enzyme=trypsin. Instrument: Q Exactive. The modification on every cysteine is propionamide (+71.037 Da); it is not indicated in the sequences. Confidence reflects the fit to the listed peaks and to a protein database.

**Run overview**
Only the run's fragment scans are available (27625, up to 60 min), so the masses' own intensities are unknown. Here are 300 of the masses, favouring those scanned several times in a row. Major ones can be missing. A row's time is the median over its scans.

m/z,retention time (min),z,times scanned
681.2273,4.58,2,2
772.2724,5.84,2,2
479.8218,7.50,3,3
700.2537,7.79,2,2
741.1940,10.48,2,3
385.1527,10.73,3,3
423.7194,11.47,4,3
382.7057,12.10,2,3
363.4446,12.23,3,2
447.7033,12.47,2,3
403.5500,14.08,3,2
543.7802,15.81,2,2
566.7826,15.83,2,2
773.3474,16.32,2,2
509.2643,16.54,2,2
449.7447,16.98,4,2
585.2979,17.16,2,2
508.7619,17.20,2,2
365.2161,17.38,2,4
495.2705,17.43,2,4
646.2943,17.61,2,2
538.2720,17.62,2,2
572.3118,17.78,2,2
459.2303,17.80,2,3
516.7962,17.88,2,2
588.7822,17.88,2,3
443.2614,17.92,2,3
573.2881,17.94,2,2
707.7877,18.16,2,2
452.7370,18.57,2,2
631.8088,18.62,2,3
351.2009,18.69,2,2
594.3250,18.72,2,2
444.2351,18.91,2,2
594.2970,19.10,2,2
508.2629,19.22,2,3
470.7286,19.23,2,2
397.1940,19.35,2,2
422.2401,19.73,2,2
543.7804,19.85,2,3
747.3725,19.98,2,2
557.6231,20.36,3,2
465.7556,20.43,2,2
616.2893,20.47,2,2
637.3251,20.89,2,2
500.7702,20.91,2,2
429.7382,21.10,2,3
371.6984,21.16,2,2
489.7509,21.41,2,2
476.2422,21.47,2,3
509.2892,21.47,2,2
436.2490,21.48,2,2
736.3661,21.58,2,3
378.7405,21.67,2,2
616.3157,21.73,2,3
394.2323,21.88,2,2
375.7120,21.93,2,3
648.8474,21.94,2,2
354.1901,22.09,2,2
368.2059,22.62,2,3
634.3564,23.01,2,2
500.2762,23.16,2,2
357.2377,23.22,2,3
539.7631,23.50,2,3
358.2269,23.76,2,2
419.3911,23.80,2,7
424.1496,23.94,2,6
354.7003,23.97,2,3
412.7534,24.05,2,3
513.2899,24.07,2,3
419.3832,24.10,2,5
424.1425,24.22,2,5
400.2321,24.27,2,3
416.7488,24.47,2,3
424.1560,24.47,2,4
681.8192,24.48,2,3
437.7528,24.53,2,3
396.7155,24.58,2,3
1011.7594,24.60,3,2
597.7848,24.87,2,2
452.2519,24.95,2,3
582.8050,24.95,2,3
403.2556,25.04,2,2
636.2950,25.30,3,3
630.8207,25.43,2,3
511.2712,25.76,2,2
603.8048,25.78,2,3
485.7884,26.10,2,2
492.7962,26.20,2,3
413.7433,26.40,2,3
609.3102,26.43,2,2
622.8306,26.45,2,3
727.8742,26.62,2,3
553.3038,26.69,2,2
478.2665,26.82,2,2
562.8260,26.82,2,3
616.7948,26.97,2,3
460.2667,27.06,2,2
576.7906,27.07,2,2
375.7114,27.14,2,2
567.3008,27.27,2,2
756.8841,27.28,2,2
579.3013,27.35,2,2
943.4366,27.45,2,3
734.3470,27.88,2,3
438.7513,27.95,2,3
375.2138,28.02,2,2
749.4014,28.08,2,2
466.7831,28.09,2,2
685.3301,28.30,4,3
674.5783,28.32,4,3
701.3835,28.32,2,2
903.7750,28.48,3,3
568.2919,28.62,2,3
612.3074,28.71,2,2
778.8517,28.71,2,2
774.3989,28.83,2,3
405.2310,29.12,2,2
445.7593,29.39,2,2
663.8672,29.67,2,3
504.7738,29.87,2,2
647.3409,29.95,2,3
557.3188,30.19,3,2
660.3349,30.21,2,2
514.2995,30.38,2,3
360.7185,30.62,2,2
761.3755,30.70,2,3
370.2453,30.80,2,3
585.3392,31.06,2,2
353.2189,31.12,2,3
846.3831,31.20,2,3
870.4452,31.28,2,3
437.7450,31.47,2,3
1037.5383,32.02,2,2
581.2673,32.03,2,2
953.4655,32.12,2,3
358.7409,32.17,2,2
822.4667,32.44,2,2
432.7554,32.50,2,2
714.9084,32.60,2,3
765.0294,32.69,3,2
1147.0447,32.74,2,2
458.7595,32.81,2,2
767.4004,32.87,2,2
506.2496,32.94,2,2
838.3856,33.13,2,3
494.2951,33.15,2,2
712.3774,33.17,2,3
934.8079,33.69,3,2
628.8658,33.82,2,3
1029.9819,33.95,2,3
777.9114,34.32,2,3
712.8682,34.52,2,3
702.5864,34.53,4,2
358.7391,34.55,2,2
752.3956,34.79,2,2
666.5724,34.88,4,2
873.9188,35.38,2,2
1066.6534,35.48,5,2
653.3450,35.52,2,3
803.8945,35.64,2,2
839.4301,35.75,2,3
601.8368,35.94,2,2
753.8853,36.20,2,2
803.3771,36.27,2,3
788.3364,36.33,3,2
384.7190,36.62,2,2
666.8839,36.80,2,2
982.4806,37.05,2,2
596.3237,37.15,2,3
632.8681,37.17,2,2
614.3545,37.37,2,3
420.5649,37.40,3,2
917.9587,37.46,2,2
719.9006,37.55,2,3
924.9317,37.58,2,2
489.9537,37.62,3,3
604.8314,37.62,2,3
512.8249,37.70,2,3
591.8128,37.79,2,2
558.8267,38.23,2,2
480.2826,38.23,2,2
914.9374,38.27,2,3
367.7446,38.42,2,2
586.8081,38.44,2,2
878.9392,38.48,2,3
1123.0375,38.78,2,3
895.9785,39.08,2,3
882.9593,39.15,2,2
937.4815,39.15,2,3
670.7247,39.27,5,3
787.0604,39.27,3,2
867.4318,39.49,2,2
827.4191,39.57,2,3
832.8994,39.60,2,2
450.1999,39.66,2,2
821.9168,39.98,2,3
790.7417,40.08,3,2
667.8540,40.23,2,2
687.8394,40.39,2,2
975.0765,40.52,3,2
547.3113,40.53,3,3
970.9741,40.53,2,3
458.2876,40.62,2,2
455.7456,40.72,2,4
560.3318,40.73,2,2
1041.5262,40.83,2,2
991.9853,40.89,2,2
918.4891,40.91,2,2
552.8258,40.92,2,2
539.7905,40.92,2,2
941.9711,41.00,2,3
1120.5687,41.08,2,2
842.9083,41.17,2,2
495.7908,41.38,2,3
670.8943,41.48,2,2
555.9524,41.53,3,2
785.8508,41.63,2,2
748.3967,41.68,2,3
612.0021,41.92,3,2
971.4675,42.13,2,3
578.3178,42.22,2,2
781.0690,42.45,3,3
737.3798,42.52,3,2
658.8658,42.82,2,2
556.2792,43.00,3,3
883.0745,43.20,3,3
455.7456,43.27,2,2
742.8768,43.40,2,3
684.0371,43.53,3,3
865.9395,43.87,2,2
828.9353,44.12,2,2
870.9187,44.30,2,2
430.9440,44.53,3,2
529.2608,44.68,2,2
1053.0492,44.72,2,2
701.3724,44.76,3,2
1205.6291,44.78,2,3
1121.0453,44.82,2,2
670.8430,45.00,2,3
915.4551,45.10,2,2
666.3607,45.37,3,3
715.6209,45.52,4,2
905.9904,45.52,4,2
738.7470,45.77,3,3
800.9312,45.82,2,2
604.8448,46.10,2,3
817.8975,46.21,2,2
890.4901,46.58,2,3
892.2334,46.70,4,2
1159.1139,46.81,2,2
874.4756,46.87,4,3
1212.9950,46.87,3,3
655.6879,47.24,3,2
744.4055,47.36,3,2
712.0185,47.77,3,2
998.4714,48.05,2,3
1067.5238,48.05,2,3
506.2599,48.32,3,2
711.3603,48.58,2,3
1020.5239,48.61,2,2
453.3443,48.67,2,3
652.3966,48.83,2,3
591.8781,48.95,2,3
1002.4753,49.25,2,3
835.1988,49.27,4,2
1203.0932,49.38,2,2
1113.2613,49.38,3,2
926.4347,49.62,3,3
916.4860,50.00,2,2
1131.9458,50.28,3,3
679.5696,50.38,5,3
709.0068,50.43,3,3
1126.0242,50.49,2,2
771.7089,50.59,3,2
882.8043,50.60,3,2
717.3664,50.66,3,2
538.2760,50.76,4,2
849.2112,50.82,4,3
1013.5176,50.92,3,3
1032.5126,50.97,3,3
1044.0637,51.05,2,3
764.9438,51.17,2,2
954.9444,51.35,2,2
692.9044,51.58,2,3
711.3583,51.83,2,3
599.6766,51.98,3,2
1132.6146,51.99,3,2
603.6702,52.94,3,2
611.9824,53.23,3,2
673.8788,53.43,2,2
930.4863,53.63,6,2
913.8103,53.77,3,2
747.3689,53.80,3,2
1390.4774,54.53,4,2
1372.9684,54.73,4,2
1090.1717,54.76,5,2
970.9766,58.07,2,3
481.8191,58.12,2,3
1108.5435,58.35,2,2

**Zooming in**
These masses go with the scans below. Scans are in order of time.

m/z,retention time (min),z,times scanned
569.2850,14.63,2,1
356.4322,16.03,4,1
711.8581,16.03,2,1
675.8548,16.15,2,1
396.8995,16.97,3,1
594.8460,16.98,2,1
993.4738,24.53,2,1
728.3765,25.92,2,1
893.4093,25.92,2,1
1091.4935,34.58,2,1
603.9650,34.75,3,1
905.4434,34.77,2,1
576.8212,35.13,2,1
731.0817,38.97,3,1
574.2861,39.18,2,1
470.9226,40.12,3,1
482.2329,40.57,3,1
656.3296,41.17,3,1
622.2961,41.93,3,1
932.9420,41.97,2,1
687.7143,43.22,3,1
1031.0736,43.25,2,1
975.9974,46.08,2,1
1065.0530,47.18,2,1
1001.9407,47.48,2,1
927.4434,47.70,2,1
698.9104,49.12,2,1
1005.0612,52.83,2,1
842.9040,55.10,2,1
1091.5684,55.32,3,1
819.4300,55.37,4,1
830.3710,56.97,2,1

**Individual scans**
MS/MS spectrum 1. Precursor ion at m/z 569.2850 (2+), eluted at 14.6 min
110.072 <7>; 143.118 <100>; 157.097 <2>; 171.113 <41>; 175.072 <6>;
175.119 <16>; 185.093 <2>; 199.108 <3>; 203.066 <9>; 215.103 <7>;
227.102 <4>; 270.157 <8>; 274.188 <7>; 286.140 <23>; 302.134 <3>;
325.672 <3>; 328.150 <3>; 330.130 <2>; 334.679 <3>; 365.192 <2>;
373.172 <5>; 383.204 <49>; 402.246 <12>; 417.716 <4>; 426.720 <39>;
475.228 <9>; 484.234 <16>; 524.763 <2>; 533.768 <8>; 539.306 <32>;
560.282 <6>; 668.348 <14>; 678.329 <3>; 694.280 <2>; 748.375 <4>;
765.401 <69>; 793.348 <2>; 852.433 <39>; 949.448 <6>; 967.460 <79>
Assigned peaks:
- imm(H), 110.072
- a2, 143.118
- internal SP-CO, 157.097
- b2, 171.113
- internal DS-CO, 175.072
- y1, 175.119
- internal SP, 185.093
- internal PE-CO, 199.108
- internal DS, 203.066
- internal VD, 215.103
- internal PE, 227.102
- y2, 274.188
- b3, 286.140
- internal VDS, 302.134
- y5-H2O++, 325.672
- y5++, 334.679
- internal HQV, 365.192
- b4, 373.172
- y6++, 383.204
- y3, 402.246
- y7-H2O++, 417.716
- y7++, 426.720
- y8-H2O++, 475.228
- y8++, 484.234
- y9-H2O++, 524.763
- y9++, 533.768
- y4, 539.306
- parent-H2O++, 560.282
- y5, 668.348
- y6-NH3, 748.375
- y6, 765.401
- y7, 852.433
- y8-H2O, 949.448
- y8, 967.460
Candidate peptides:
#1 AVDSPEHQVR: firm

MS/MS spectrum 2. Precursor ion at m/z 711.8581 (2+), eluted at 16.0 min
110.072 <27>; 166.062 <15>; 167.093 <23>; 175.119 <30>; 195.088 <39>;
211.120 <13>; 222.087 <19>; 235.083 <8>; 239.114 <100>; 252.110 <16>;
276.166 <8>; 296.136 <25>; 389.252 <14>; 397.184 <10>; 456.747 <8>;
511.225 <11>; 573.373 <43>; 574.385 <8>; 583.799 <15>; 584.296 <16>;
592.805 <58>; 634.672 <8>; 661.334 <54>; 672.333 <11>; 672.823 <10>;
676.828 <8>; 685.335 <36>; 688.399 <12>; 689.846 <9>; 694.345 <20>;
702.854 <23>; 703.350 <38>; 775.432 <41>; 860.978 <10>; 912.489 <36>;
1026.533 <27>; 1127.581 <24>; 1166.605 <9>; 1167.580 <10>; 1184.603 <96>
Assigned peaks:
- imm(H), 110.072
- internal HG-CO, 167.093
- y1, 175.119
- internal HG, 195.088
- a2, 211.120
- b2, 239.114
- internal NH, 252.110
- y2, 276.166
- b3, 296.136
- y3, 389.252
- b4, 397.184
- y8++, 456.747
- b5, 511.225
- y5, 573.373
- y11-H2O++, 583.799
- y11-NH3++, 584.296
- y11++, 592.805
- y12++, 661.334
- y6, 688.399
- parent-H2O++, 702.854
- parent-NH3++, 703.350
- y7, 775.432
- y8, 912.489
- y9, 1026.533
- y10, 1127.581
- y11-NH3, 1167.580
- y11, 1184.603
Candidate peptides:
#1 THGTNHSDAILTR: firm

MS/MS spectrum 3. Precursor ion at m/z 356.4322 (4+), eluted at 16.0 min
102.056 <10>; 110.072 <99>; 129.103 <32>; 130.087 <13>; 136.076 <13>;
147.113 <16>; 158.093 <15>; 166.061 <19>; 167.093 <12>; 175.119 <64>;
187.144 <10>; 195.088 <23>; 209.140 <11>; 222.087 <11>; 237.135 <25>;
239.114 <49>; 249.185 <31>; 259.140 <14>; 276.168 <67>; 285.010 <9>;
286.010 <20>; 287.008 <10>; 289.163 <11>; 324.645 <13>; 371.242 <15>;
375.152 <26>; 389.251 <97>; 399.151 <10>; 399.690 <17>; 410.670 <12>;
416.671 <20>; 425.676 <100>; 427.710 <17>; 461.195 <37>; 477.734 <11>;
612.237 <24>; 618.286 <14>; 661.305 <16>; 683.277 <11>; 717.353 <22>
Same neutral mass as scan 2, at another charge and at about the same time. The peaks in common include scan 2's b2, y1, y2 and y3.
Assigned peaks:
- imm(H), 110.072
- y1-NH3, 158.093
- internal HG-CO, 167.093
- y1, 175.119
- internal HG, 195.088
- b2, 239.114
- y2-NH3, 259.140
- y2, 276.168
- b6++, 324.645
- y3-H2O, 371.242
- y3, 389.251
- b8-H2O++, 416.671
- b8++, 425.676
- b9++, 461.195
Candidate peptides:
#1 THGTNHSDAILTR: firm

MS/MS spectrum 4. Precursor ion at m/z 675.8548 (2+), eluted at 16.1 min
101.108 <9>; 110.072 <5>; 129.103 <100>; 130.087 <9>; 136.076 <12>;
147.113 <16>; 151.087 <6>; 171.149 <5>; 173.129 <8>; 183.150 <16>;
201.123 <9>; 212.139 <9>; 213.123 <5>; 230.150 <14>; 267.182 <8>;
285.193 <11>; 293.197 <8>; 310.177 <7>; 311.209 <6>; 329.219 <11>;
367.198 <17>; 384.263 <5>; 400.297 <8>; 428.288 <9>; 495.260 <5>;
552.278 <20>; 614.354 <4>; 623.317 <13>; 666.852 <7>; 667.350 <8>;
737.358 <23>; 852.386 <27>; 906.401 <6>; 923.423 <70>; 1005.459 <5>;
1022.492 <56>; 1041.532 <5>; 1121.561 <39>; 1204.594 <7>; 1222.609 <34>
Assigned peaks:
- a1, 101.108
- y1-H2O, 129.103
- y1-NH3, 130.087
- imm(Y), 136.076
- y1, 147.113
- internal TV-CO, 173.129
- internal TV, 201.123
- b2-H2O, 212.139
- b2-NH3, 213.123
- b2, 230.150
- y2, 310.177
- b3-H2O, 311.209
- b3, 329.219
- y3, 367.198
- b4, 428.288
- y4, 495.260
- y5, 552.278
- b6, 614.354
- y6, 623.317
- parent-H2O++, 666.852
- parent-H2O++ iso1, 667.350
- y7, 737.358
- y8, 852.386
- y9-NH3, 906.401
- y9, 923.423
- y10-NH3, 1005.459
- y10, 1022.492
- b11, 1041.532
- y11, 1121.561
- b12, 1204.594
- y12, 1222.609
Candidate peptides:
#1 KTVVADNAGQGYK: firm

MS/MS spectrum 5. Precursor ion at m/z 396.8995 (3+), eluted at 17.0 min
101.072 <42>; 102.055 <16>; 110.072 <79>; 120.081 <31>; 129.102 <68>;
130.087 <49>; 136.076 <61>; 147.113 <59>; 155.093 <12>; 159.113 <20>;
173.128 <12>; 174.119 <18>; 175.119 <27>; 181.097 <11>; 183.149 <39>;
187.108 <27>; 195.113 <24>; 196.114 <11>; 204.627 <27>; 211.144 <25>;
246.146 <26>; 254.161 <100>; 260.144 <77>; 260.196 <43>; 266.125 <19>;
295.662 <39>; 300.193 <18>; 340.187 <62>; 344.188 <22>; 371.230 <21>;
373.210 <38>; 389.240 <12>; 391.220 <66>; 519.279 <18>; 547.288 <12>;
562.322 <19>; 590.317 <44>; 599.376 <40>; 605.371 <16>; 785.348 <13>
Assigned peaks:
- imm(Q), 101.072
- imm(E), 102.055
- imm(H), 110.072
- y1-H2O, 129.102
- y1-NH3, 130.087
- y1, 147.113
- internal PI-CO, 183.149
- b3-H2O++, 187.108
- b3++, 196.114
- internal PI, 211.144
- b2, 254.161
- b4++, 260.144
- y2, 260.196
- internal HQ, 266.125
- b5++, 295.662
- y5++, 300.193
- internal PIE, 340.187
- b6++, 344.188
- y3-H2O, 371.230
- b3-H2O, 373.210
- y3, 389.240
- b3, 391.220
- b4, 519.279
- a5, 562.322
- b5, 590.317
- y5, 599.376
Candidate peptides:
#1 RPHQAPIEIK: firm

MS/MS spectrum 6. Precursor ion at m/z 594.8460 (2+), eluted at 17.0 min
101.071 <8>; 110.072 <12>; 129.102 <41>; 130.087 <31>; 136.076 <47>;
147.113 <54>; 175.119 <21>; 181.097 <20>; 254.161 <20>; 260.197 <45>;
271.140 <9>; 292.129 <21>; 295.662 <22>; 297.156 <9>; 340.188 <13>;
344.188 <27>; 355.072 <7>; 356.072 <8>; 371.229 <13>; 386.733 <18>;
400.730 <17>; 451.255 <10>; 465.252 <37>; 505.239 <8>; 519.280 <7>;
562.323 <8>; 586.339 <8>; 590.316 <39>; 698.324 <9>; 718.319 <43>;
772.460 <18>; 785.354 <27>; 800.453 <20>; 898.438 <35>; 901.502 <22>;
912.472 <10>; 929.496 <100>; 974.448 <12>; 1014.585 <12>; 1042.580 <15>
Same neutral mass as scan 5, in a different charge state and at about the same time. Shared peaks include scan 5's b2, b4, b5, b5++, b6++, y1 and y2.
Assigned peaks:
- imm(Q), 101.071
- imm(H), 110.072
- y1-H2O, 129.102
- y1-NH3, 130.087
- y1, 147.113
- b2, 254.161
- y2, 260.197
- b5++, 295.662
- internal QAP, 297.156
- internal PIE, 340.188
- b6++, 344.188
- y3-H2O, 371.229
- b7++, 400.730
- b8++, 465.252
- b4, 519.280
- a5, 562.323
- parent-NH3++, 586.339
- b5, 590.316
- a7, 772.460
- b7, 800.453
- a8, 901.502
- b8-NH3, 912.472
- b8, 929.496
- a9, 1014.585
- b9, 1042.580
Candidate peptides:
#1 RPHQAPIEIK: firm

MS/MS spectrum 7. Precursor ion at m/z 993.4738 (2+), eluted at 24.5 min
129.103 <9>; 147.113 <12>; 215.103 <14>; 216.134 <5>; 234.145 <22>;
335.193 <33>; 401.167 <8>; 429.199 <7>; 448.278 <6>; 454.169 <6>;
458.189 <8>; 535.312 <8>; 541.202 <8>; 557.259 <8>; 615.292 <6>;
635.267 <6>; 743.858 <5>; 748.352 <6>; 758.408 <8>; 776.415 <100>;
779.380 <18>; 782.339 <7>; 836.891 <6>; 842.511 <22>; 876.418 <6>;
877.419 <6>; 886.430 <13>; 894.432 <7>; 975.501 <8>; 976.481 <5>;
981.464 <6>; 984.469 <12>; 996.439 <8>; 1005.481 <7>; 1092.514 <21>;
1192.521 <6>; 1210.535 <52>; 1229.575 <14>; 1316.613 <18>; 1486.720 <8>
Assigned peaks:
- y1-H2O, 129.103
- y1, 147.113
- b2, 215.103
- y2-H2O, 216.134
- y2, 234.145
- y3, 335.193
- internal DVDA, 401.167
- b4, 429.199
- y4, 448.278
- internal HSND, 454.169
- y5, 535.312
- b6, 557.259
- y12++, 615.292
- y15++, 743.858
- y8-H2O, 758.408
- y8, 776.415
- y16++, 779.380
- y17++, 836.891
- b9-H2O, 876.418
- y18-H2O++, 877.419
- y18++, 886.430
- b9, 894.432
- b10, 981.464
- parent-H2O++, 984.469
- y10, 1005.481
- y11, 1092.514
- b12-H2O, 1192.521
- b12, 1210.535
- y12, 1229.575
- y13, 1316.613
- y15, 1486.720
Candidate peptides:
#1 VDVDAGLSHSNDPGSSITSK: firm

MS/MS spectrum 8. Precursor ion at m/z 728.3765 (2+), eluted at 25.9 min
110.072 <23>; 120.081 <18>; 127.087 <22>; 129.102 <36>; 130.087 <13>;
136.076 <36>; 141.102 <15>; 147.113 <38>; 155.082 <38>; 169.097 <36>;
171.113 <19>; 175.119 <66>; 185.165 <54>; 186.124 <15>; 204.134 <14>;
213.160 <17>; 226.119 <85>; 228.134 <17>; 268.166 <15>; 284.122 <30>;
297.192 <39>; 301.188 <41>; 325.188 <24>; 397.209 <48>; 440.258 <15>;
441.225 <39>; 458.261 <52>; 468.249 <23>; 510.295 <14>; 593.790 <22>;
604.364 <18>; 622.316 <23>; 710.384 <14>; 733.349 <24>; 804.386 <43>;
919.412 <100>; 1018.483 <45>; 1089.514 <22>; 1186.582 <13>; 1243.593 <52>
Assigned peaks:
- y1, 175.119
- a2, 185.165
- b2, 213.160
- internal GPA, 226.119
- internal PAV, 268.166
- internal VGPA, 325.188
- y11++, 593.790
- y6, 733.349
- y7, 804.386
- y8, 919.412
- y9, 1018.483
- y10, 1089.514
- y11, 1186.582
- y12, 1243.593
Candidate peptides:
#1 IVGPAVDASEVQDR: firm

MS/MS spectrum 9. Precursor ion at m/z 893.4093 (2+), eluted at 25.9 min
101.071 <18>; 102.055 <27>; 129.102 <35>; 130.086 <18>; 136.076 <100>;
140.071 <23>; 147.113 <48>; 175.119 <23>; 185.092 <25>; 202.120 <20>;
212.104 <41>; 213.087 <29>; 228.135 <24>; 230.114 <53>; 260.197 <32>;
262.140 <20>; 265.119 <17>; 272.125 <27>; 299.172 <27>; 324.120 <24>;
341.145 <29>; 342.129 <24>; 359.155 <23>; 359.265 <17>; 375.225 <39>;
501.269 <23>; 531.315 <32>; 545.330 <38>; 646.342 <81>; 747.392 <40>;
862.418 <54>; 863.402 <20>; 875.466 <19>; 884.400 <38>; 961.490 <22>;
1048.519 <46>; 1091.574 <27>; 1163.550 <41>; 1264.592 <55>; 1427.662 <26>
Assigned peaks:
- a1, 101.071
- imm(E), 102.055
- y1-H2O, 129.102
- y1-NH3, 130.086
- imm(Y), 136.076
- y1, 147.113
- a2, 202.120
- b2-H2O, 212.104
- b2-NH3, 213.087
- b2, 230.114
- y2, 260.197
- internal YT, 265.119
- b3-H2O, 341.145
- b3-NH3, 342.129
- b3, 359.155
- y3, 359.265
- y5, 545.330
- y7, 747.392
- y8, 862.418
- parent-H2O++, 884.400
- y9, 961.490
- y10, 1048.519
- y11, 1163.550
- y12, 1264.592
- y13, 1427.662
Candidate peptides:
#1 QTEYTDSVDSDGEVIK: firm

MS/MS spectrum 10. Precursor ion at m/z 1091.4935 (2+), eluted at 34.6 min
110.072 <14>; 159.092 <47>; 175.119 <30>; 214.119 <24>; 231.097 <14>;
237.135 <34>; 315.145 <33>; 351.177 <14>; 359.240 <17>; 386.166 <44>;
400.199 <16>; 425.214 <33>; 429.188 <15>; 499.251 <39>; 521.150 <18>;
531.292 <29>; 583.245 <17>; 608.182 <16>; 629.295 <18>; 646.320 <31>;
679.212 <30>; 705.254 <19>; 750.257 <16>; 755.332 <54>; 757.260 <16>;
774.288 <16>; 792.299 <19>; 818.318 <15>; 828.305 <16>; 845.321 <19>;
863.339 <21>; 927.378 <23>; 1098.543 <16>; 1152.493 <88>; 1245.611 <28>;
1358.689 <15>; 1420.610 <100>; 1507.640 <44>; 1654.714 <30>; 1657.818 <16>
Assigned peaks:
- imm(W), 159.092
- y1, 175.119
- b2, 214.119
- internal WQ, 315.145
- b3, 400.199
- y3, 425.214
- internal NWQ, 429.188
- y7, 755.332
- y9, 927.378
- y11, 1152.493
- y14, 1420.610
- y15, 1507.640
- y16, 1654.714
Candidate peptides:
#1 VNWQFSPGNPQGN(+0.98)GGTDYSR: good

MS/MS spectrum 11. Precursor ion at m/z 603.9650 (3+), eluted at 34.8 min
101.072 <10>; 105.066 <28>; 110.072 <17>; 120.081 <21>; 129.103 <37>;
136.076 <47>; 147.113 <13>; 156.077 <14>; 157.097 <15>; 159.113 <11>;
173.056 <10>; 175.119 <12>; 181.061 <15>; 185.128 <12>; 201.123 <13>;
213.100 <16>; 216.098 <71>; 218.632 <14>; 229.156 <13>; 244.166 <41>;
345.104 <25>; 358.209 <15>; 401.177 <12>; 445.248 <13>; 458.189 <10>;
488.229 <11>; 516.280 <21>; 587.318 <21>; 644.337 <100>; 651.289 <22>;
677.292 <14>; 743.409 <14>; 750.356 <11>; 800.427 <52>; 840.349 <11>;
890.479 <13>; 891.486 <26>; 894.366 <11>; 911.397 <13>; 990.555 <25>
Assigned peaks:
- imm(F), 120.081
- y1-H2O, 129.103
- imm(Y), 136.076
- y1, 147.113
- internal VG, 157.097
- b2, 216.098
- y2, 244.166
- y3, 358.209
- b4, 401.177
- y4, 445.248
- y5, 516.280
- y6, 587.318
- y7, 644.337
- b6, 677.292
- y8, 743.409
- y9, 800.427
- b7, 840.349
- b8-NH3, 894.366
- b8, 911.397
Candidate peptides:
#1 TNNAFEYAVGVGAASNPK: firm

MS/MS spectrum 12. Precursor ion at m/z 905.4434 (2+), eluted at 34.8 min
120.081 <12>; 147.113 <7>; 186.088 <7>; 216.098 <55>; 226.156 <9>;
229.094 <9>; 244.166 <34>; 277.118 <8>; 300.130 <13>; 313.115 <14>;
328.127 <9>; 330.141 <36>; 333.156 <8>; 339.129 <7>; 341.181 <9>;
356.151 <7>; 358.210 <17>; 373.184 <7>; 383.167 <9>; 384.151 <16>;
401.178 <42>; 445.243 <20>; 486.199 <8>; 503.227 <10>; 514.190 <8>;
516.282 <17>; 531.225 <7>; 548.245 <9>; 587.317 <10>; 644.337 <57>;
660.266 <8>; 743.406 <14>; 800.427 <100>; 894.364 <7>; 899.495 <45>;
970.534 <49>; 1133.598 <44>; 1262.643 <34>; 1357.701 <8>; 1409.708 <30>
The same neutral mass as scan 11, in a different charge state and at about the same time. Shared peaks include that scan's y2, y3, y4, y5, y6, y7, y8 and y9.
Assigned peaks:
- imm(F), 120.081
- y1, 147.113
- internal NA, 186.088
- b2, 216.098
- y2-H2O, 226.156
- internal NN, 229.094
- y2, 244.166
- internal FE, 277.118
- internal NNA, 300.130
- b3-NH3, 313.115
- b3, 330.141
- internal NAF, 333.156
- y3-NH3, 341.181
- y3, 358.210
- a4, 373.184
- b4-H2O, 383.167
- b4-NH3, 384.151
- b4, 401.178
- y4, 445.243
- y5, 516.282
- b5-NH3, 531.225
- b5, 548.245
- y6, 587.317
- y7, 644.337
- b6-NH3, 660.266
- y8, 743.406
- y9, 800.427
- b8-NH3, 894.364
- y10, 899.495
- y11, 970.534
- y12, 1133.598
- y13, 1262.643
- y14, 1409.708
Candidate peptides:
#1 TNNAFEYAVGVGAASNPK: firm

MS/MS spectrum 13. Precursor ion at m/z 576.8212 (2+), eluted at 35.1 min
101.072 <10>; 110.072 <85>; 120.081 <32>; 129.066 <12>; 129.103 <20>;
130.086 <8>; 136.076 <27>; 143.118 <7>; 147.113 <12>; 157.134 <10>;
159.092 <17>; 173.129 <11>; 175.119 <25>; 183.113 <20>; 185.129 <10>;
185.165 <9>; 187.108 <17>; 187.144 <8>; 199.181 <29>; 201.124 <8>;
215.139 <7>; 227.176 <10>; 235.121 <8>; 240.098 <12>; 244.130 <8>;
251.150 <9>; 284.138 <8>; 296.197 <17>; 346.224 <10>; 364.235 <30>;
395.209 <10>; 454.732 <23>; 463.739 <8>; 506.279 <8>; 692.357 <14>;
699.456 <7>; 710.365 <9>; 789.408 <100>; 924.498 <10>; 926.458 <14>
Assigned peaks:
- imm(H), 110.072
- imm(W), 159.092
- internal LS-CO, 173.129
- y1, 175.119
- internal LS-H2O, 183.113
- a2, 199.181
- internal LS, 201.124
- b2, 227.176
- internal HP, 235.121
- internal LH, 251.150
- internal PW, 284.138
- b3-H2O, 346.224
- b3, 364.235
- y6++, 395.209
- y7-H2O++, 454.732
- y7++, 463.739
- y4, 506.279
- y5, 692.357
- y6, 789.408
Candidate peptides:
#1 ILHPWLSMR: good

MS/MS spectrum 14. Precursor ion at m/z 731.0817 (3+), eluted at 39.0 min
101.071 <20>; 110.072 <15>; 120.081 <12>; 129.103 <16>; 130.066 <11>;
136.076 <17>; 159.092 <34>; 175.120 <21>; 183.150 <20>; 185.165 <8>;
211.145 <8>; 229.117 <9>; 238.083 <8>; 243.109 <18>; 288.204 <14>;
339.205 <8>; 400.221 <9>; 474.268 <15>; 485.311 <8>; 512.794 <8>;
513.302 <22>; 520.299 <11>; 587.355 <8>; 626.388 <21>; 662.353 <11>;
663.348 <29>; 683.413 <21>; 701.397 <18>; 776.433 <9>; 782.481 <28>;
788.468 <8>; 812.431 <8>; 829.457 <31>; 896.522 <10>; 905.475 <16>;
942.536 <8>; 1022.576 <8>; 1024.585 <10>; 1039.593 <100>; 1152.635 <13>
Assigned peaks:
- imm(Q), 101.071
- y1, 175.120
- internal PI-CO, 183.150
- internal PI, 211.145
- internal NQ, 243.109
- y2, 288.204
- internal QPI, 339.205
- b4, 400.221
- y4, 474.268
- a5, 485.311
- b10++, 512.794
- b5, 513.302
- y9++, 520.299
- y5, 587.355
- b6, 626.388
- b7, 683.413
- y6, 701.397
- b8, 782.481
- y7-NH3, 812.431
- y7, 829.457
- b9, 896.522
- y8, 942.536
- b10, 1024.585
- y9, 1039.593
- b11, 1152.635
Candidate peptides:
#1 KGDVILGVNQQPIQNLGELR: firm

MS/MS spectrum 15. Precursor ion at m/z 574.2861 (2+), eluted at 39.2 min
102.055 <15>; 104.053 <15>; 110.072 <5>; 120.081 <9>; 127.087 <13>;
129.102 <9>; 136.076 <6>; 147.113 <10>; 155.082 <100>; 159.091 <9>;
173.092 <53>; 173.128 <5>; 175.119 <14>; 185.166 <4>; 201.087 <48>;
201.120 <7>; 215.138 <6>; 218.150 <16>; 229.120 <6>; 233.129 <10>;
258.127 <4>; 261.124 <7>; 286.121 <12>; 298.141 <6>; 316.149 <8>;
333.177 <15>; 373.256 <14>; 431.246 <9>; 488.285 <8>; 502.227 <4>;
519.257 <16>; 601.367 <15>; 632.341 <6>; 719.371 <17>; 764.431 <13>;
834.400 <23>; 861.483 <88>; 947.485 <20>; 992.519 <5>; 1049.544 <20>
Assigned peaks:
- imm(E), 102.055
- y1-H2O, 129.102
- y1, 147.113
- imm(W), 159.091
- a2, 173.092
- b2, 201.087
- y2, 218.150
- y3-NH3, 316.149
- y3, 333.177
- y4-NH3, 502.227
- y4, 519.257
- y5, 632.341
- y6, 719.371
- y7, 834.400
- y8, 947.485
Candidate peptides:
#1 AELDSLWDAK: firm

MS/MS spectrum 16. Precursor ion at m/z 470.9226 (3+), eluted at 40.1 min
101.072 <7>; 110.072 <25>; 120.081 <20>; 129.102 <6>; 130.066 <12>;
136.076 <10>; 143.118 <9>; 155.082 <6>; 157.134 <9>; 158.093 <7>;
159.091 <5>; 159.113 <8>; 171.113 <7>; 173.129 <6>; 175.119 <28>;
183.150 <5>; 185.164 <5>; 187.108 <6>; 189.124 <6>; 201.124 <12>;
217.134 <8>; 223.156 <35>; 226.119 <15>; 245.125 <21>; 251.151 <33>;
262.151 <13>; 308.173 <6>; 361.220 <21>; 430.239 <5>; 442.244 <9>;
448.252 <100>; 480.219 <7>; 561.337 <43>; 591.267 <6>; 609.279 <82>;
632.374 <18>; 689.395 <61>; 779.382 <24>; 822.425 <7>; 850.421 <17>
Assigned peaks:
- imm(H), 110.072
- internal IG-CO, 143.118
- y1-NH3, 158.093
- imm(W), 159.091
- internal SV-CO, 159.113
- internal IG, 171.113
- internal LS-CO, 173.129
- y1, 175.119
- internal SV, 187.108
- internal LS, 201.124
- a2, 223.156
- y2-NH3, 245.125
- b2, 251.151
- y2, 262.151
- b3, 308.173
- y3, 361.220
- y4-H2O, 430.239
- y4, 448.252
- y5, 561.337
- b5-H2O, 591.267
- b5, 609.279
- y6, 632.374
- y7, 689.395
- b7, 779.382
- a8, 822.425
- b8, 850.421
Candidate peptides:
#1 HIGWDIGALSVSR: firm

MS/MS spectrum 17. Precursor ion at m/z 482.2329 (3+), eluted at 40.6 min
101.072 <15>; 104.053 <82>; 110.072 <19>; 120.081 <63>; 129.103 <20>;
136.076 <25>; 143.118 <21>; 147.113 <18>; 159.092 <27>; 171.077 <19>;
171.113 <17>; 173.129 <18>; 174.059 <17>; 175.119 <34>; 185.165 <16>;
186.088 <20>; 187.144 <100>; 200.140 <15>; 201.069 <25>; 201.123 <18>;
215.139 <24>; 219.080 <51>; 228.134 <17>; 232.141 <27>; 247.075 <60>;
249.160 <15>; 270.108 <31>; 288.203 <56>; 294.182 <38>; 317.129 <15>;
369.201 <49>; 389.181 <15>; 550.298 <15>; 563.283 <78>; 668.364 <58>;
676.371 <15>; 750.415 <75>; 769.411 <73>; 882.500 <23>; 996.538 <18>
Assigned peaks:
- imm(M), 104.053
- imm(H), 110.072
- imm(W), 159.092
- y1, 175.119
- a2, 219.080
- y2, 232.141
- b2, 247.075
- internal MAN, 317.129
- y3, 369.201
- y5, 668.364
- y6, 769.411
- y7, 882.500
- y8, 996.538
Candidate peptides:
#1 MDMANLTWLHGR: firm

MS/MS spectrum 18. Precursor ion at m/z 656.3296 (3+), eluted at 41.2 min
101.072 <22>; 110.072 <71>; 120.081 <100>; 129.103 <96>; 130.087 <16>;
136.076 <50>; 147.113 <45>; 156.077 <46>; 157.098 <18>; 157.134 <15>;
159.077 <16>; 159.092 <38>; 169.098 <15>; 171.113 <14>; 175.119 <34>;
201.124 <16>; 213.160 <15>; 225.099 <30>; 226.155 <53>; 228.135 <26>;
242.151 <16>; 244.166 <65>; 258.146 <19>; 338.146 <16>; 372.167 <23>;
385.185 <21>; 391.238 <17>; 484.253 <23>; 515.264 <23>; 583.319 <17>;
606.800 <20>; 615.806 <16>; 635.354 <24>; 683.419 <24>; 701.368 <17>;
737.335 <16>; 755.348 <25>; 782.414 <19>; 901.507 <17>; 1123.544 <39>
Assigned peaks:
- imm(F), 120.081
- a2, 129.103
- imm(Y), 136.076
- b2, 157.098
- y1, 175.119
- y5, 635.354
- y9, 1123.544
Candidate peptides:
#1 GVLAM(+15.99)MPKPEDFPYTVR: tentative
#2 GVLAMM(+15.99)PKPEDFPYTVR: speculative

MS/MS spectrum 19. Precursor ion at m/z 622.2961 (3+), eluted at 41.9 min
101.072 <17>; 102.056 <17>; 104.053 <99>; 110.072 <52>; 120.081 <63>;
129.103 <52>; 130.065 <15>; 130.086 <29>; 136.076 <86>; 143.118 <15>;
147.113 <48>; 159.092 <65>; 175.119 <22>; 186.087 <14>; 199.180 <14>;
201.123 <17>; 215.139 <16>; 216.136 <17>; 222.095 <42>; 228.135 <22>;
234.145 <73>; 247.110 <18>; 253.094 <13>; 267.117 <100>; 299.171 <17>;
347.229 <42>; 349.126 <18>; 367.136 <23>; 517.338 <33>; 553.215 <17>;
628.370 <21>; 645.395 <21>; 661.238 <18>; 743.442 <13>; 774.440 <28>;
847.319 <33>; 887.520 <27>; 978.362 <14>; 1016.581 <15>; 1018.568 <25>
Assigned peaks:
- imm(Q), 101.072
- imm(E), 102.056
- imm(M), 104.053
- imm(H), 110.072
- y1-H2O, 129.103
- y1-NH3, 130.086
- imm(Y), 136.076
- y1, 147.113
- imm(W), 159.092
- internal QG, 186.087
- internal LS, 201.123
- y2-H2O, 216.136
- y2, 234.145
- internal DH, 253.094
- a2, 267.117
- internal QGL, 299.171
- y3, 347.229
- internal NDH, 367.136
- y5, 517.338
- internal NDHW, 553.215
- y6-NH3, 628.370
- y6, 645.395
- b5, 661.238
- y7, 774.440
- b6, 847.319
- y8, 887.520
- b7, 978.362
- y9, 1018.568
Candidate peptides:
#1 MYNDHWMLEQGLLSK: firm

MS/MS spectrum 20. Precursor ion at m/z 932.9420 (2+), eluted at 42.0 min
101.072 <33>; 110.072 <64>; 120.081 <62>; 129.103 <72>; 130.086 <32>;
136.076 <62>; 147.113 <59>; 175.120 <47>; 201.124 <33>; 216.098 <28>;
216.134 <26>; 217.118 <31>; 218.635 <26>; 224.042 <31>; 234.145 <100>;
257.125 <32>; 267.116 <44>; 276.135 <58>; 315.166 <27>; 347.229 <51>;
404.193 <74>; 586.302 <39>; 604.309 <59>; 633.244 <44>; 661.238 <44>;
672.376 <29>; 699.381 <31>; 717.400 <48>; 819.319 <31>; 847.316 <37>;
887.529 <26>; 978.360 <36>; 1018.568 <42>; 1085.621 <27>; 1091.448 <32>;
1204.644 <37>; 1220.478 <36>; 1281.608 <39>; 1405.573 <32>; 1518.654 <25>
The same neutral mass as scan 19, at another charge and at about the same time. Shared peaks include scan 19's b5, b6, b7, y1, y2, y3, y8 and y9.
Assigned peaks:
- imm(Q), 101.072
- imm(H), 110.072
- y1-H2O, 129.103
- y1-NH3, 130.086
- imm(Y), 136.076
- y1, 147.113
- internal LS, 201.124
- y2-H2O, 216.134
- y2-NH3, 217.118
- y2, 234.145
- a2, 267.116
- y3, 347.229
- a5, 633.244
- b5, 661.238
- b6, 847.316
- y8, 887.529
- b7, 978.360
- y9, 1018.568
- b8, 1091.448
- y10, 1204.644
- b9, 1220.478
- b11, 1405.573
- b12, 1518.654
Candidate peptides:
#1 MYNDHWMLEQGLLSK: firm

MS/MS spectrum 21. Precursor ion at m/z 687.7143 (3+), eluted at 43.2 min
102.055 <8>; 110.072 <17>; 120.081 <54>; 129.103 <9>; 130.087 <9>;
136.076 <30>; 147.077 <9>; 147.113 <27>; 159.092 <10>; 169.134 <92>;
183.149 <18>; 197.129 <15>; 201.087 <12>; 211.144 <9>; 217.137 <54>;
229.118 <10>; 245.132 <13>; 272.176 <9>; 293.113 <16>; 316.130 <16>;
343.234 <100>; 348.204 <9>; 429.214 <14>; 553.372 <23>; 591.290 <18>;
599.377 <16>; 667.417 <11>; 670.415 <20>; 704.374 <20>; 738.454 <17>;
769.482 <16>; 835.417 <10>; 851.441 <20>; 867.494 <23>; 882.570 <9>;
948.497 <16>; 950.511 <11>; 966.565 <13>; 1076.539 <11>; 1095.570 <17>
Assigned peaks:
- imm(E), 102.055
- imm(H), 110.072
- imm(F), 120.081
- y1-H2O, 129.103
- y1-NH3, 130.087
- y1, 147.113
- internal PV-CO, 169.134
- internal PL-CO, 183.149
- internal PV, 197.129
- internal PL, 211.144
- a2, 217.137
- internal DL, 229.118
- b2, 245.132
- y3, 343.234
- internal PLH, 348.204
- y5, 553.372
- internal PLHQD, 591.290
- y6, 667.417
- internal PLHQDL, 704.374
- y7, 738.454
- b7, 835.417
- b15-NH3++, 851.441
- y8, 867.494
- b8, 948.497
- y9, 966.565
- b9, 1095.570
Candidate peptides:
#1 LMPLHQDLFVEANPIPVK: firm
Probable co-eluting peptide: EAYELVAPILEK, charge 2, m/z 687.88; its peaks: b2 201.087, y5 599.377, y6 670.415, y7 769.482, y8 882.570

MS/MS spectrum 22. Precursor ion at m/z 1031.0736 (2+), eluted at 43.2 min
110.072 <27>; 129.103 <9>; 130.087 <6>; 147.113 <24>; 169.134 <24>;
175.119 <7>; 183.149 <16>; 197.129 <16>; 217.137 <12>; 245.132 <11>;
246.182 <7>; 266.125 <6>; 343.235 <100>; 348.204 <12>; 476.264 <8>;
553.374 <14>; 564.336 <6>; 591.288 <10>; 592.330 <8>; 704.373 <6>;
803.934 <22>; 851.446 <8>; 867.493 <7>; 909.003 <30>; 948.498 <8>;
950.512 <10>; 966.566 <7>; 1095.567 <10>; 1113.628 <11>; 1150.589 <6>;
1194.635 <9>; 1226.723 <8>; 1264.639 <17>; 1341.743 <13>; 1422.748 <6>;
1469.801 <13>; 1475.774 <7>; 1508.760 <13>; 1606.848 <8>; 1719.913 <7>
The same neutral mass as scan 21, at another charge and at about the same time. The peaks in common include scan 21's b2, b8, b9, y1, y3, y5, y8 and y9.
Assigned peaks:
- imm(H), 110.072
- y1-H2O, 129.103
- y1-NH3, 130.087
- y1, 147.113
- internal PV-CO, 169.134
- internal PV, 197.129
- a2, 217.137
- b2, 245.132
- y2, 246.182
- internal HQ, 266.125
- y3, 343.235
- internal PLH, 348.204
- internal PLHQ, 476.264
- y5, 553.374
- a5, 564.336
- internal PLHQD, 591.288
- b5, 592.330
- internal PLHQDL, 704.373
- y14++, 803.934
- b15-NH3++, 851.446
- y8, 867.493
- y16++, 909.003
- b8, 948.498
- y9, 966.566
- b9, 1095.567
- y10, 1113.628
- b10, 1194.635
- y11, 1226.723
- y12, 1341.743
- y13, 1469.801
- b13, 1508.760
- y14, 1606.848
Candidate peptides:
#1 LMPLHQDLFVEANPIPVK: good

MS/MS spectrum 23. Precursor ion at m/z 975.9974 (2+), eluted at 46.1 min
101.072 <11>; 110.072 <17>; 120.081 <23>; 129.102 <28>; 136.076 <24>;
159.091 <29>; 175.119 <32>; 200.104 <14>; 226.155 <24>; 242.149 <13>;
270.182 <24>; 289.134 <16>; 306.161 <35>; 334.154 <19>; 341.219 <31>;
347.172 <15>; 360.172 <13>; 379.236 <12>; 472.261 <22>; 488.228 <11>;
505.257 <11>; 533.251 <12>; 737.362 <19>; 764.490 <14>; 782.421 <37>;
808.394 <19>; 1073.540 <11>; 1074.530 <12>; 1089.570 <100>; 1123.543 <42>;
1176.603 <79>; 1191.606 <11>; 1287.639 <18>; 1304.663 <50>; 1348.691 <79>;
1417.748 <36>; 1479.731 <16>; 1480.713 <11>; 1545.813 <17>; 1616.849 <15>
Assigned peaks:
- imm(F), 120.081
- a2, 129.102
- imm(Y), 136.076
- y1, 175.119
- b3, 270.182
- b4, 341.219
- b5, 472.261
- y6, 782.421
- y9, 1123.543
- y11, 1348.691
- y12, 1479.731
Candidate peptides:
#1 GVLAMMPKPEDFPYTVR: good
Probable co-eluting peptide: WFAGALQSPALAAYQAER, charge 2, m/z 975.50; its peaks: b2 334.154, b5 533.251, y6 737.362, y7 808.394, y10 1089.570, y11 1176.603, y12 1304.663, y13 1417.748, y15 1545.813, y16 1616.849

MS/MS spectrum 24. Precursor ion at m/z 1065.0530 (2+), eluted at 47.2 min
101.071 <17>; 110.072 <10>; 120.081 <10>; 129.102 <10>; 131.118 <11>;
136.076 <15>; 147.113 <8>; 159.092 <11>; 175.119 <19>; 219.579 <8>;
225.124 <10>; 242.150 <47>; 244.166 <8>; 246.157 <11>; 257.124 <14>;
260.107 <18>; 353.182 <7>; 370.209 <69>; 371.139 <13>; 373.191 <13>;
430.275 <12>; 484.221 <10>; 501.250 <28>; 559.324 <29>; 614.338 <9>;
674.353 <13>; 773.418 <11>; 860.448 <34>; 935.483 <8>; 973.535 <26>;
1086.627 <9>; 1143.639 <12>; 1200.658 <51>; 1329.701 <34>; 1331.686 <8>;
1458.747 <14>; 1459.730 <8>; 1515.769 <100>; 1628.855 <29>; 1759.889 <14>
Assigned peaks:
- imm(Q), 101.071
- y1, 175.119
- b2-NH3, 225.124
- b2, 242.150
- y2, 246.157
- internal QQ, 257.124
- internal QM, 260.107
- b3-NH3, 353.182
- b3, 370.209
- internal QMI, 373.191
- y4, 430.275
- b4-NH3, 484.221
- b4, 501.250
- y5, 559.324
- b5, 614.338
- y6, 674.353
- y7, 773.418
- y8, 860.448
- y18-H2O++, 935.483
- y9, 973.535
- y10, 1086.627
- y11, 1143.639
- y12, 1200.658
- y13, 1329.701
- y14, 1458.747
- y15, 1515.769
- y16, 1628.855
- y17, 1759.889
Candidate peptides:
#1 LQQMIGEEGGLLSVDEAIAR: firm

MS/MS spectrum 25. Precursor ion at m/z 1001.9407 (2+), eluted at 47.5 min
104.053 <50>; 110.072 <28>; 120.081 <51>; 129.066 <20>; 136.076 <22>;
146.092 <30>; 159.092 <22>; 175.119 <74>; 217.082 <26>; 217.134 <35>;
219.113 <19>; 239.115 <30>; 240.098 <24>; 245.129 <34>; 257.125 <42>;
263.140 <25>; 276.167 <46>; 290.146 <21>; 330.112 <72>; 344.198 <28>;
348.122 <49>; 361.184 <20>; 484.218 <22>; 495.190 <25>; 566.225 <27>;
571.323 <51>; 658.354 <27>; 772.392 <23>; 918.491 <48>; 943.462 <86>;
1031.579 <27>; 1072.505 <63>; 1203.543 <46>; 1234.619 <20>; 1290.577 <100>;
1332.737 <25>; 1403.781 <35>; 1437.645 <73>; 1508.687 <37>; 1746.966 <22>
Assigned peaks:
- imm(M), 104.053
- imm(F), 120.081
- y1, 175.119
- b2, 217.082
- internal FA, 219.113
- y2, 290.146
- b3-H2O, 330.112
- b3, 348.122
- y3, 361.184
- b4, 495.190
- b5, 566.225
- y5, 571.323
- y6, 658.354
- y7, 772.392
- y9, 943.462
- y10, 1072.505
- y11, 1203.543
- y12, 1290.577
- y13, 1437.645
- y14, 1508.687
Candidate peptides:
#1 DTMFAFSMEGNNSPLADR: firm

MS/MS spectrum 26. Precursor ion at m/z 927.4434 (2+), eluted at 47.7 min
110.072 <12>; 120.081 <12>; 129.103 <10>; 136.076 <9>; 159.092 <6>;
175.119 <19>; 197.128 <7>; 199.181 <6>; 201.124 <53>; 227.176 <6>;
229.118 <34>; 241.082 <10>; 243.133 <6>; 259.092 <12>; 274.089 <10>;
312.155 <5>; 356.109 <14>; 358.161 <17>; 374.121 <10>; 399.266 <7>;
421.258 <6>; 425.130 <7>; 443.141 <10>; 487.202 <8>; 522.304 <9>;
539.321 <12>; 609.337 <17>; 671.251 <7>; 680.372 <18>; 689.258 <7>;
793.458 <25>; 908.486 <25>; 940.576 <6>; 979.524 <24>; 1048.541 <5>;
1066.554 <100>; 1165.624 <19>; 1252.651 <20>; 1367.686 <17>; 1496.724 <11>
Assigned peaks:
- imm(F), 120.081
- y1, 175.119
- a2, 201.124
- b2, 229.118
- internal EE-H2O, 241.082
- internal IE, 243.133
- internal EE, 259.092
- internal EED-H2O, 356.109
- b3, 358.161
- internal EED, 374.121
- y3, 421.258
- b4, 487.202
- y4, 522.304
- y5, 609.337
- b6-H2O, 671.251
- y6, 680.372
- b6, 689.258
- y7, 793.458
- y8, 908.486
- y9, 979.524
- y10-H2O, 1048.541
- y10, 1066.554
- y11, 1165.624
- y12, 1252.651
- y13, 1367.686
- y14, 1496.724
Candidate peptides:
#1 DIEEDSVSADLASTFVR: firm

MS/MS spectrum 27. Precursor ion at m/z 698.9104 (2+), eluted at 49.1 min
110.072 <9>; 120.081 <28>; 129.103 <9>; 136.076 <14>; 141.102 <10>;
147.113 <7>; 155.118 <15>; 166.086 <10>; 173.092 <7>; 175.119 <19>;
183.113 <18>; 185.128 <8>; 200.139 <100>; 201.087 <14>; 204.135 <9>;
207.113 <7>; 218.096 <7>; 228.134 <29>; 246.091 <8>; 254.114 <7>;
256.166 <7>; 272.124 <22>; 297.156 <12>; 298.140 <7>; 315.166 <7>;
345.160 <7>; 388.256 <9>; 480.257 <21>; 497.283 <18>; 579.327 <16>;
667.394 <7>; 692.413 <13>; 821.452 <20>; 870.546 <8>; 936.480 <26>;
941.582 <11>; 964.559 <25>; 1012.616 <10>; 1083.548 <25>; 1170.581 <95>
Assigned peaks:
- y1-H2O, 129.103
- y1, 147.113
- a2, 173.092
- b2, 201.087
- y2, 204.135
- b3-H2O, 254.114
- b3, 272.124
- y4, 388.256
- y9, 870.546
- y10, 941.582
- y11, 1012.616
Candidate peptides:
#1 EAALAAAAQLVALGK: good
Probable co-eluting peptide: NISFDELVAAYR, charge 2, m/z 699.36; its peaks: y1 175.119, b2 228.134, b3 315.166, y4 480.257, y5 579.327, y6 692.413, y7 821.452, y8 936.480, y9 1083.548, y10 1170.581

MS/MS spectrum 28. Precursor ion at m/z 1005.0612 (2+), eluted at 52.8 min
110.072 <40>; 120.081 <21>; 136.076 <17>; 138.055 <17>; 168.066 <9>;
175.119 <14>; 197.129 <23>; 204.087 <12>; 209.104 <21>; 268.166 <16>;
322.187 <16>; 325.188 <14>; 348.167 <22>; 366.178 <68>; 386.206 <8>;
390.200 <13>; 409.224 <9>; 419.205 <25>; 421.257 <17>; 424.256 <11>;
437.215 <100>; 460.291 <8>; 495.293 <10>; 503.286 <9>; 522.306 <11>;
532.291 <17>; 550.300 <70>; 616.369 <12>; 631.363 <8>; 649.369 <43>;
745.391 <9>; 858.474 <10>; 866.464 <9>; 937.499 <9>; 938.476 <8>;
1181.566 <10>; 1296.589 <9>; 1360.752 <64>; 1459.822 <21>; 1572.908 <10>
Assigned peaks:
- imm(H), 110.072
- imm(Y), 136.076
- internal VP, 197.129
- internal HA, 209.104
- internal HAI, 322.187
- internal PVQ, 325.188
- b3-H2O, 348.167
- b3, 366.178
- internal QVAS, 386.206
- y3, 390.200
- b4-H2O, 419.205
- internal VHAI, 421.257
- internal VPVQ, 424.256
- b4, 437.215
- internal PVQVA, 495.293
- y4, 503.286
- a5, 522.306
- b5-H2O, 532.291
- b5, 550.300
- y5, 616.369
- b6-H2O, 631.363
- b6, 649.369
- b16-H2O++, 858.474
- y7, 866.464
- y8, 937.499
- y12, 1360.752
- y13, 1459.822
- y14, 1572.908
Candidate peptides:
#1 EVHAIVPVQVASYLLNEK: firm

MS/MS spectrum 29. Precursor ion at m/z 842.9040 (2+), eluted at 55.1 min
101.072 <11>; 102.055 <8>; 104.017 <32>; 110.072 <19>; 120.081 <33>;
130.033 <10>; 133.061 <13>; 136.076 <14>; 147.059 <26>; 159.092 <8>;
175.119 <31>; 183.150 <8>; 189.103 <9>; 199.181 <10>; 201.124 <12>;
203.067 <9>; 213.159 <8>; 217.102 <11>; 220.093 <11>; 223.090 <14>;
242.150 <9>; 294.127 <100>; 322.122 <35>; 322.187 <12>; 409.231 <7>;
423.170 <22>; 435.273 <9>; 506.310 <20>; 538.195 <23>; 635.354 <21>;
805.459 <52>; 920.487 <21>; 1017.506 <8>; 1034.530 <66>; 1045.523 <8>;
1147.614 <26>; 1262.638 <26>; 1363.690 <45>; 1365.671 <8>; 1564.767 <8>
Assigned peaks:
- imm(E), 102.055
- imm(F), 120.081
- a1, 147.059
- y1, 175.119
- a2, 294.127
- b2, 322.122
- y2, 322.187
- b3, 423.170
- y3, 435.273
- y4, 506.310
- b4, 538.195
- y5, 635.354
- y7, 805.459
- y8, 920.487
- y9-NH3, 1017.506
- y9, 1034.530
- y10, 1147.614
- y11, 1262.638
- y12, 1363.690
Candidate peptides:
#1 CFTDINDGIEALFR: firm

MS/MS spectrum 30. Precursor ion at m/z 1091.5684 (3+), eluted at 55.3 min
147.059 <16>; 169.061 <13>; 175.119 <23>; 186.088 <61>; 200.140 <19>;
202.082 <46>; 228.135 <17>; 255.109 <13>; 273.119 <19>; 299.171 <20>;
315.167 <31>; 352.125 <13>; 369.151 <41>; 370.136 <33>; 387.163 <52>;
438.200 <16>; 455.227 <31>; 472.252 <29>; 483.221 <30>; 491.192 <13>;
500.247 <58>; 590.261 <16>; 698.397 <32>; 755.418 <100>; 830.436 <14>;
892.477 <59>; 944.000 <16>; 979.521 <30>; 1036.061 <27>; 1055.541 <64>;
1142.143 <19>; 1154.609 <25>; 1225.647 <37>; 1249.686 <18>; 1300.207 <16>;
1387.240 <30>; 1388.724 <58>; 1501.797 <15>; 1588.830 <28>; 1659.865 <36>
Assigned peaks:
- b2-NH3, 169.061
- y1, 175.119
- b2, 186.088
- internal NI-CO, 200.140
- internal NS, 202.082
- internal NI, 228.135
- b3-H2O, 255.109
- b3, 273.119
- internal LAN, 299.171
- internal SNI, 315.167
- b4-H2O, 369.151
- b4-NH3, 370.136
- b4, 387.163
- a5, 472.252
- b5-NH3, 483.221
- internal CTSQ, 491.192
- b5, 500.247
- y6, 698.397
- y7, 755.418
- y15++, 830.436
- y8, 892.477
- y17++, 944.000
- y18++, 979.521
- y19++, 1036.061
- y9, 1055.541
- y21++, 1142.143
- y10, 1154.609
- y11, 1225.647
- y23++, 1249.686
- y24++, 1300.207
- y25++, 1387.240
- y13, 1501.797
- y14, 1588.830
- y15, 1659.865
Candidate peptides:
#1 ANSNICTSQVLLANIASLYAVYHGPQGLQR: firm

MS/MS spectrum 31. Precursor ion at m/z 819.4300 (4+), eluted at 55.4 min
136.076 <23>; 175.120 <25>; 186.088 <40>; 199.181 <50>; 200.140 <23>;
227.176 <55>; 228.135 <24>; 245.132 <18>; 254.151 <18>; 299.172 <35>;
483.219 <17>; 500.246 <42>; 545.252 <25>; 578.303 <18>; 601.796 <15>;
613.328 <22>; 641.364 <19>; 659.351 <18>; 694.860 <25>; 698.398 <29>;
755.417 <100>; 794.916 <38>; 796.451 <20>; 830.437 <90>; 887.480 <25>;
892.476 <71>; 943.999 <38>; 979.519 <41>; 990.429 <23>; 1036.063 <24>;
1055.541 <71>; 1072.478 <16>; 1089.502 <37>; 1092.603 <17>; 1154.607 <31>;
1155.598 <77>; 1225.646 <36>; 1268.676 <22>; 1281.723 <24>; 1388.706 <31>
Assigned peaks:
- imm(Y), 136.076
- y1, 175.120
- b2, 186.088
- internal LL-CO, 199.181
- internal NI-CO, 200.140
- internal LL, 227.176
- internal NI, 228.135
- internal LAN, 299.172
- b5-NH3, 483.219
- b5, 500.246
- y11++, 613.328
- y12++, 694.860
- y6, 698.398
- y7, 755.417
- y14++, 794.916
- y15++, 830.437
- y8, 892.476
- y17++, 943.999
- y18++, 979.519
- b9, 990.429
- y19++, 1036.063
- y9, 1055.541
- b10-NH3, 1072.478
- b10, 1089.502
- y20++, 1092.603
- y10, 1154.607
- y11, 1225.646
- y12, 1388.706
Candidate peptides:
#1 ANSNICTSQVLLANIASLYAVYHGPQGLQR selected as M+2: firm

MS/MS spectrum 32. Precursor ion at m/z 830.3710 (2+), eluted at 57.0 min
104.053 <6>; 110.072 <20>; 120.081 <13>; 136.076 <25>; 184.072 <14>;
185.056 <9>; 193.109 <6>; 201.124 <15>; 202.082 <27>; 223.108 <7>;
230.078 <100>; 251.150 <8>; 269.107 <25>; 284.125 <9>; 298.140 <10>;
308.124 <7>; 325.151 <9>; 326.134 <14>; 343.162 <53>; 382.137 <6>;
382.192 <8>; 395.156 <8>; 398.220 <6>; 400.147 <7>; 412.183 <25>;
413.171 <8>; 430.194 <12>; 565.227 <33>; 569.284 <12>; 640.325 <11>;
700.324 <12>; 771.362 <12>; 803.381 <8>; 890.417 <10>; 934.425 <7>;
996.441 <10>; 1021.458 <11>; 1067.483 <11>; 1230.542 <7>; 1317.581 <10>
Assigned peaks: none made
Candidate peptides: no peptide assigned

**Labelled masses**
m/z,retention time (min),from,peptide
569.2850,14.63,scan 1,AVDSPEHQVR
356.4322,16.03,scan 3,THGTNHSDAILTR
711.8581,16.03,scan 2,THGTNHSDAILTR
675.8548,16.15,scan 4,KTVVADNAGQGYK
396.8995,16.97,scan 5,RPHQAPIEIK
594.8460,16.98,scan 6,RPHQAPIEIK
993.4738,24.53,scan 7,VDVDAGLSHSNDPGSSITSK
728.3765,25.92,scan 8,IVGPAVDASEVQDR
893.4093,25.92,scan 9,QTEYTDSVDSDGEVIK
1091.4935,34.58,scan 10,VNWQFSPGNPQGN(+0.98)GGTDYSR
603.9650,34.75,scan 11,TNNAFEYAVGVGAASNPK
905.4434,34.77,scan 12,TNNAFEYAVGVGAASNPK
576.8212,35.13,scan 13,ILHPWLSMR
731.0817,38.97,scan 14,KGDVILGVNQQPIQNLGELR
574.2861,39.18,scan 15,AELDSLWDAK
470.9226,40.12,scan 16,HIGWDIGALSVSR
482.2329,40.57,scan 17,MDMANLTWLHGR
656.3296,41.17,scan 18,GVLAM(+15.99)MPKPEDFPYTVR (site uncertain)
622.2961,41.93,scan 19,MYNDHWMLEQGLLSK
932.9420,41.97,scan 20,MYNDHWMLEQGLLSK
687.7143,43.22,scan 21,LMPLHQDLFVEANPIPVK
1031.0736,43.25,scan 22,LMPLHQDLFVEANPIPVK
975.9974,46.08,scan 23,GVLAMMPKPEDFPYTVR
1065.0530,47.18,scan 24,LQQMIGEEGGLLSVDEAIAR
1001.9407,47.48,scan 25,DTMFAFSMEGNNSPLADR
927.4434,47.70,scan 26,DIEEDSVSADLASTFVR
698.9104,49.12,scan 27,EAALAAAAQLVALGK
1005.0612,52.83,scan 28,EVHAIVPVQVASYLLNEK
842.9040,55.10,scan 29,CFTDINDGIEALFR
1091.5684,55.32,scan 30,ANSNICTSQVLLANIASLYAVYHGPQGLQR
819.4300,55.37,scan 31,ANSNICTSQVLLANIASLYAVYHGPQGLQR selected as M+2
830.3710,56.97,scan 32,unlabelled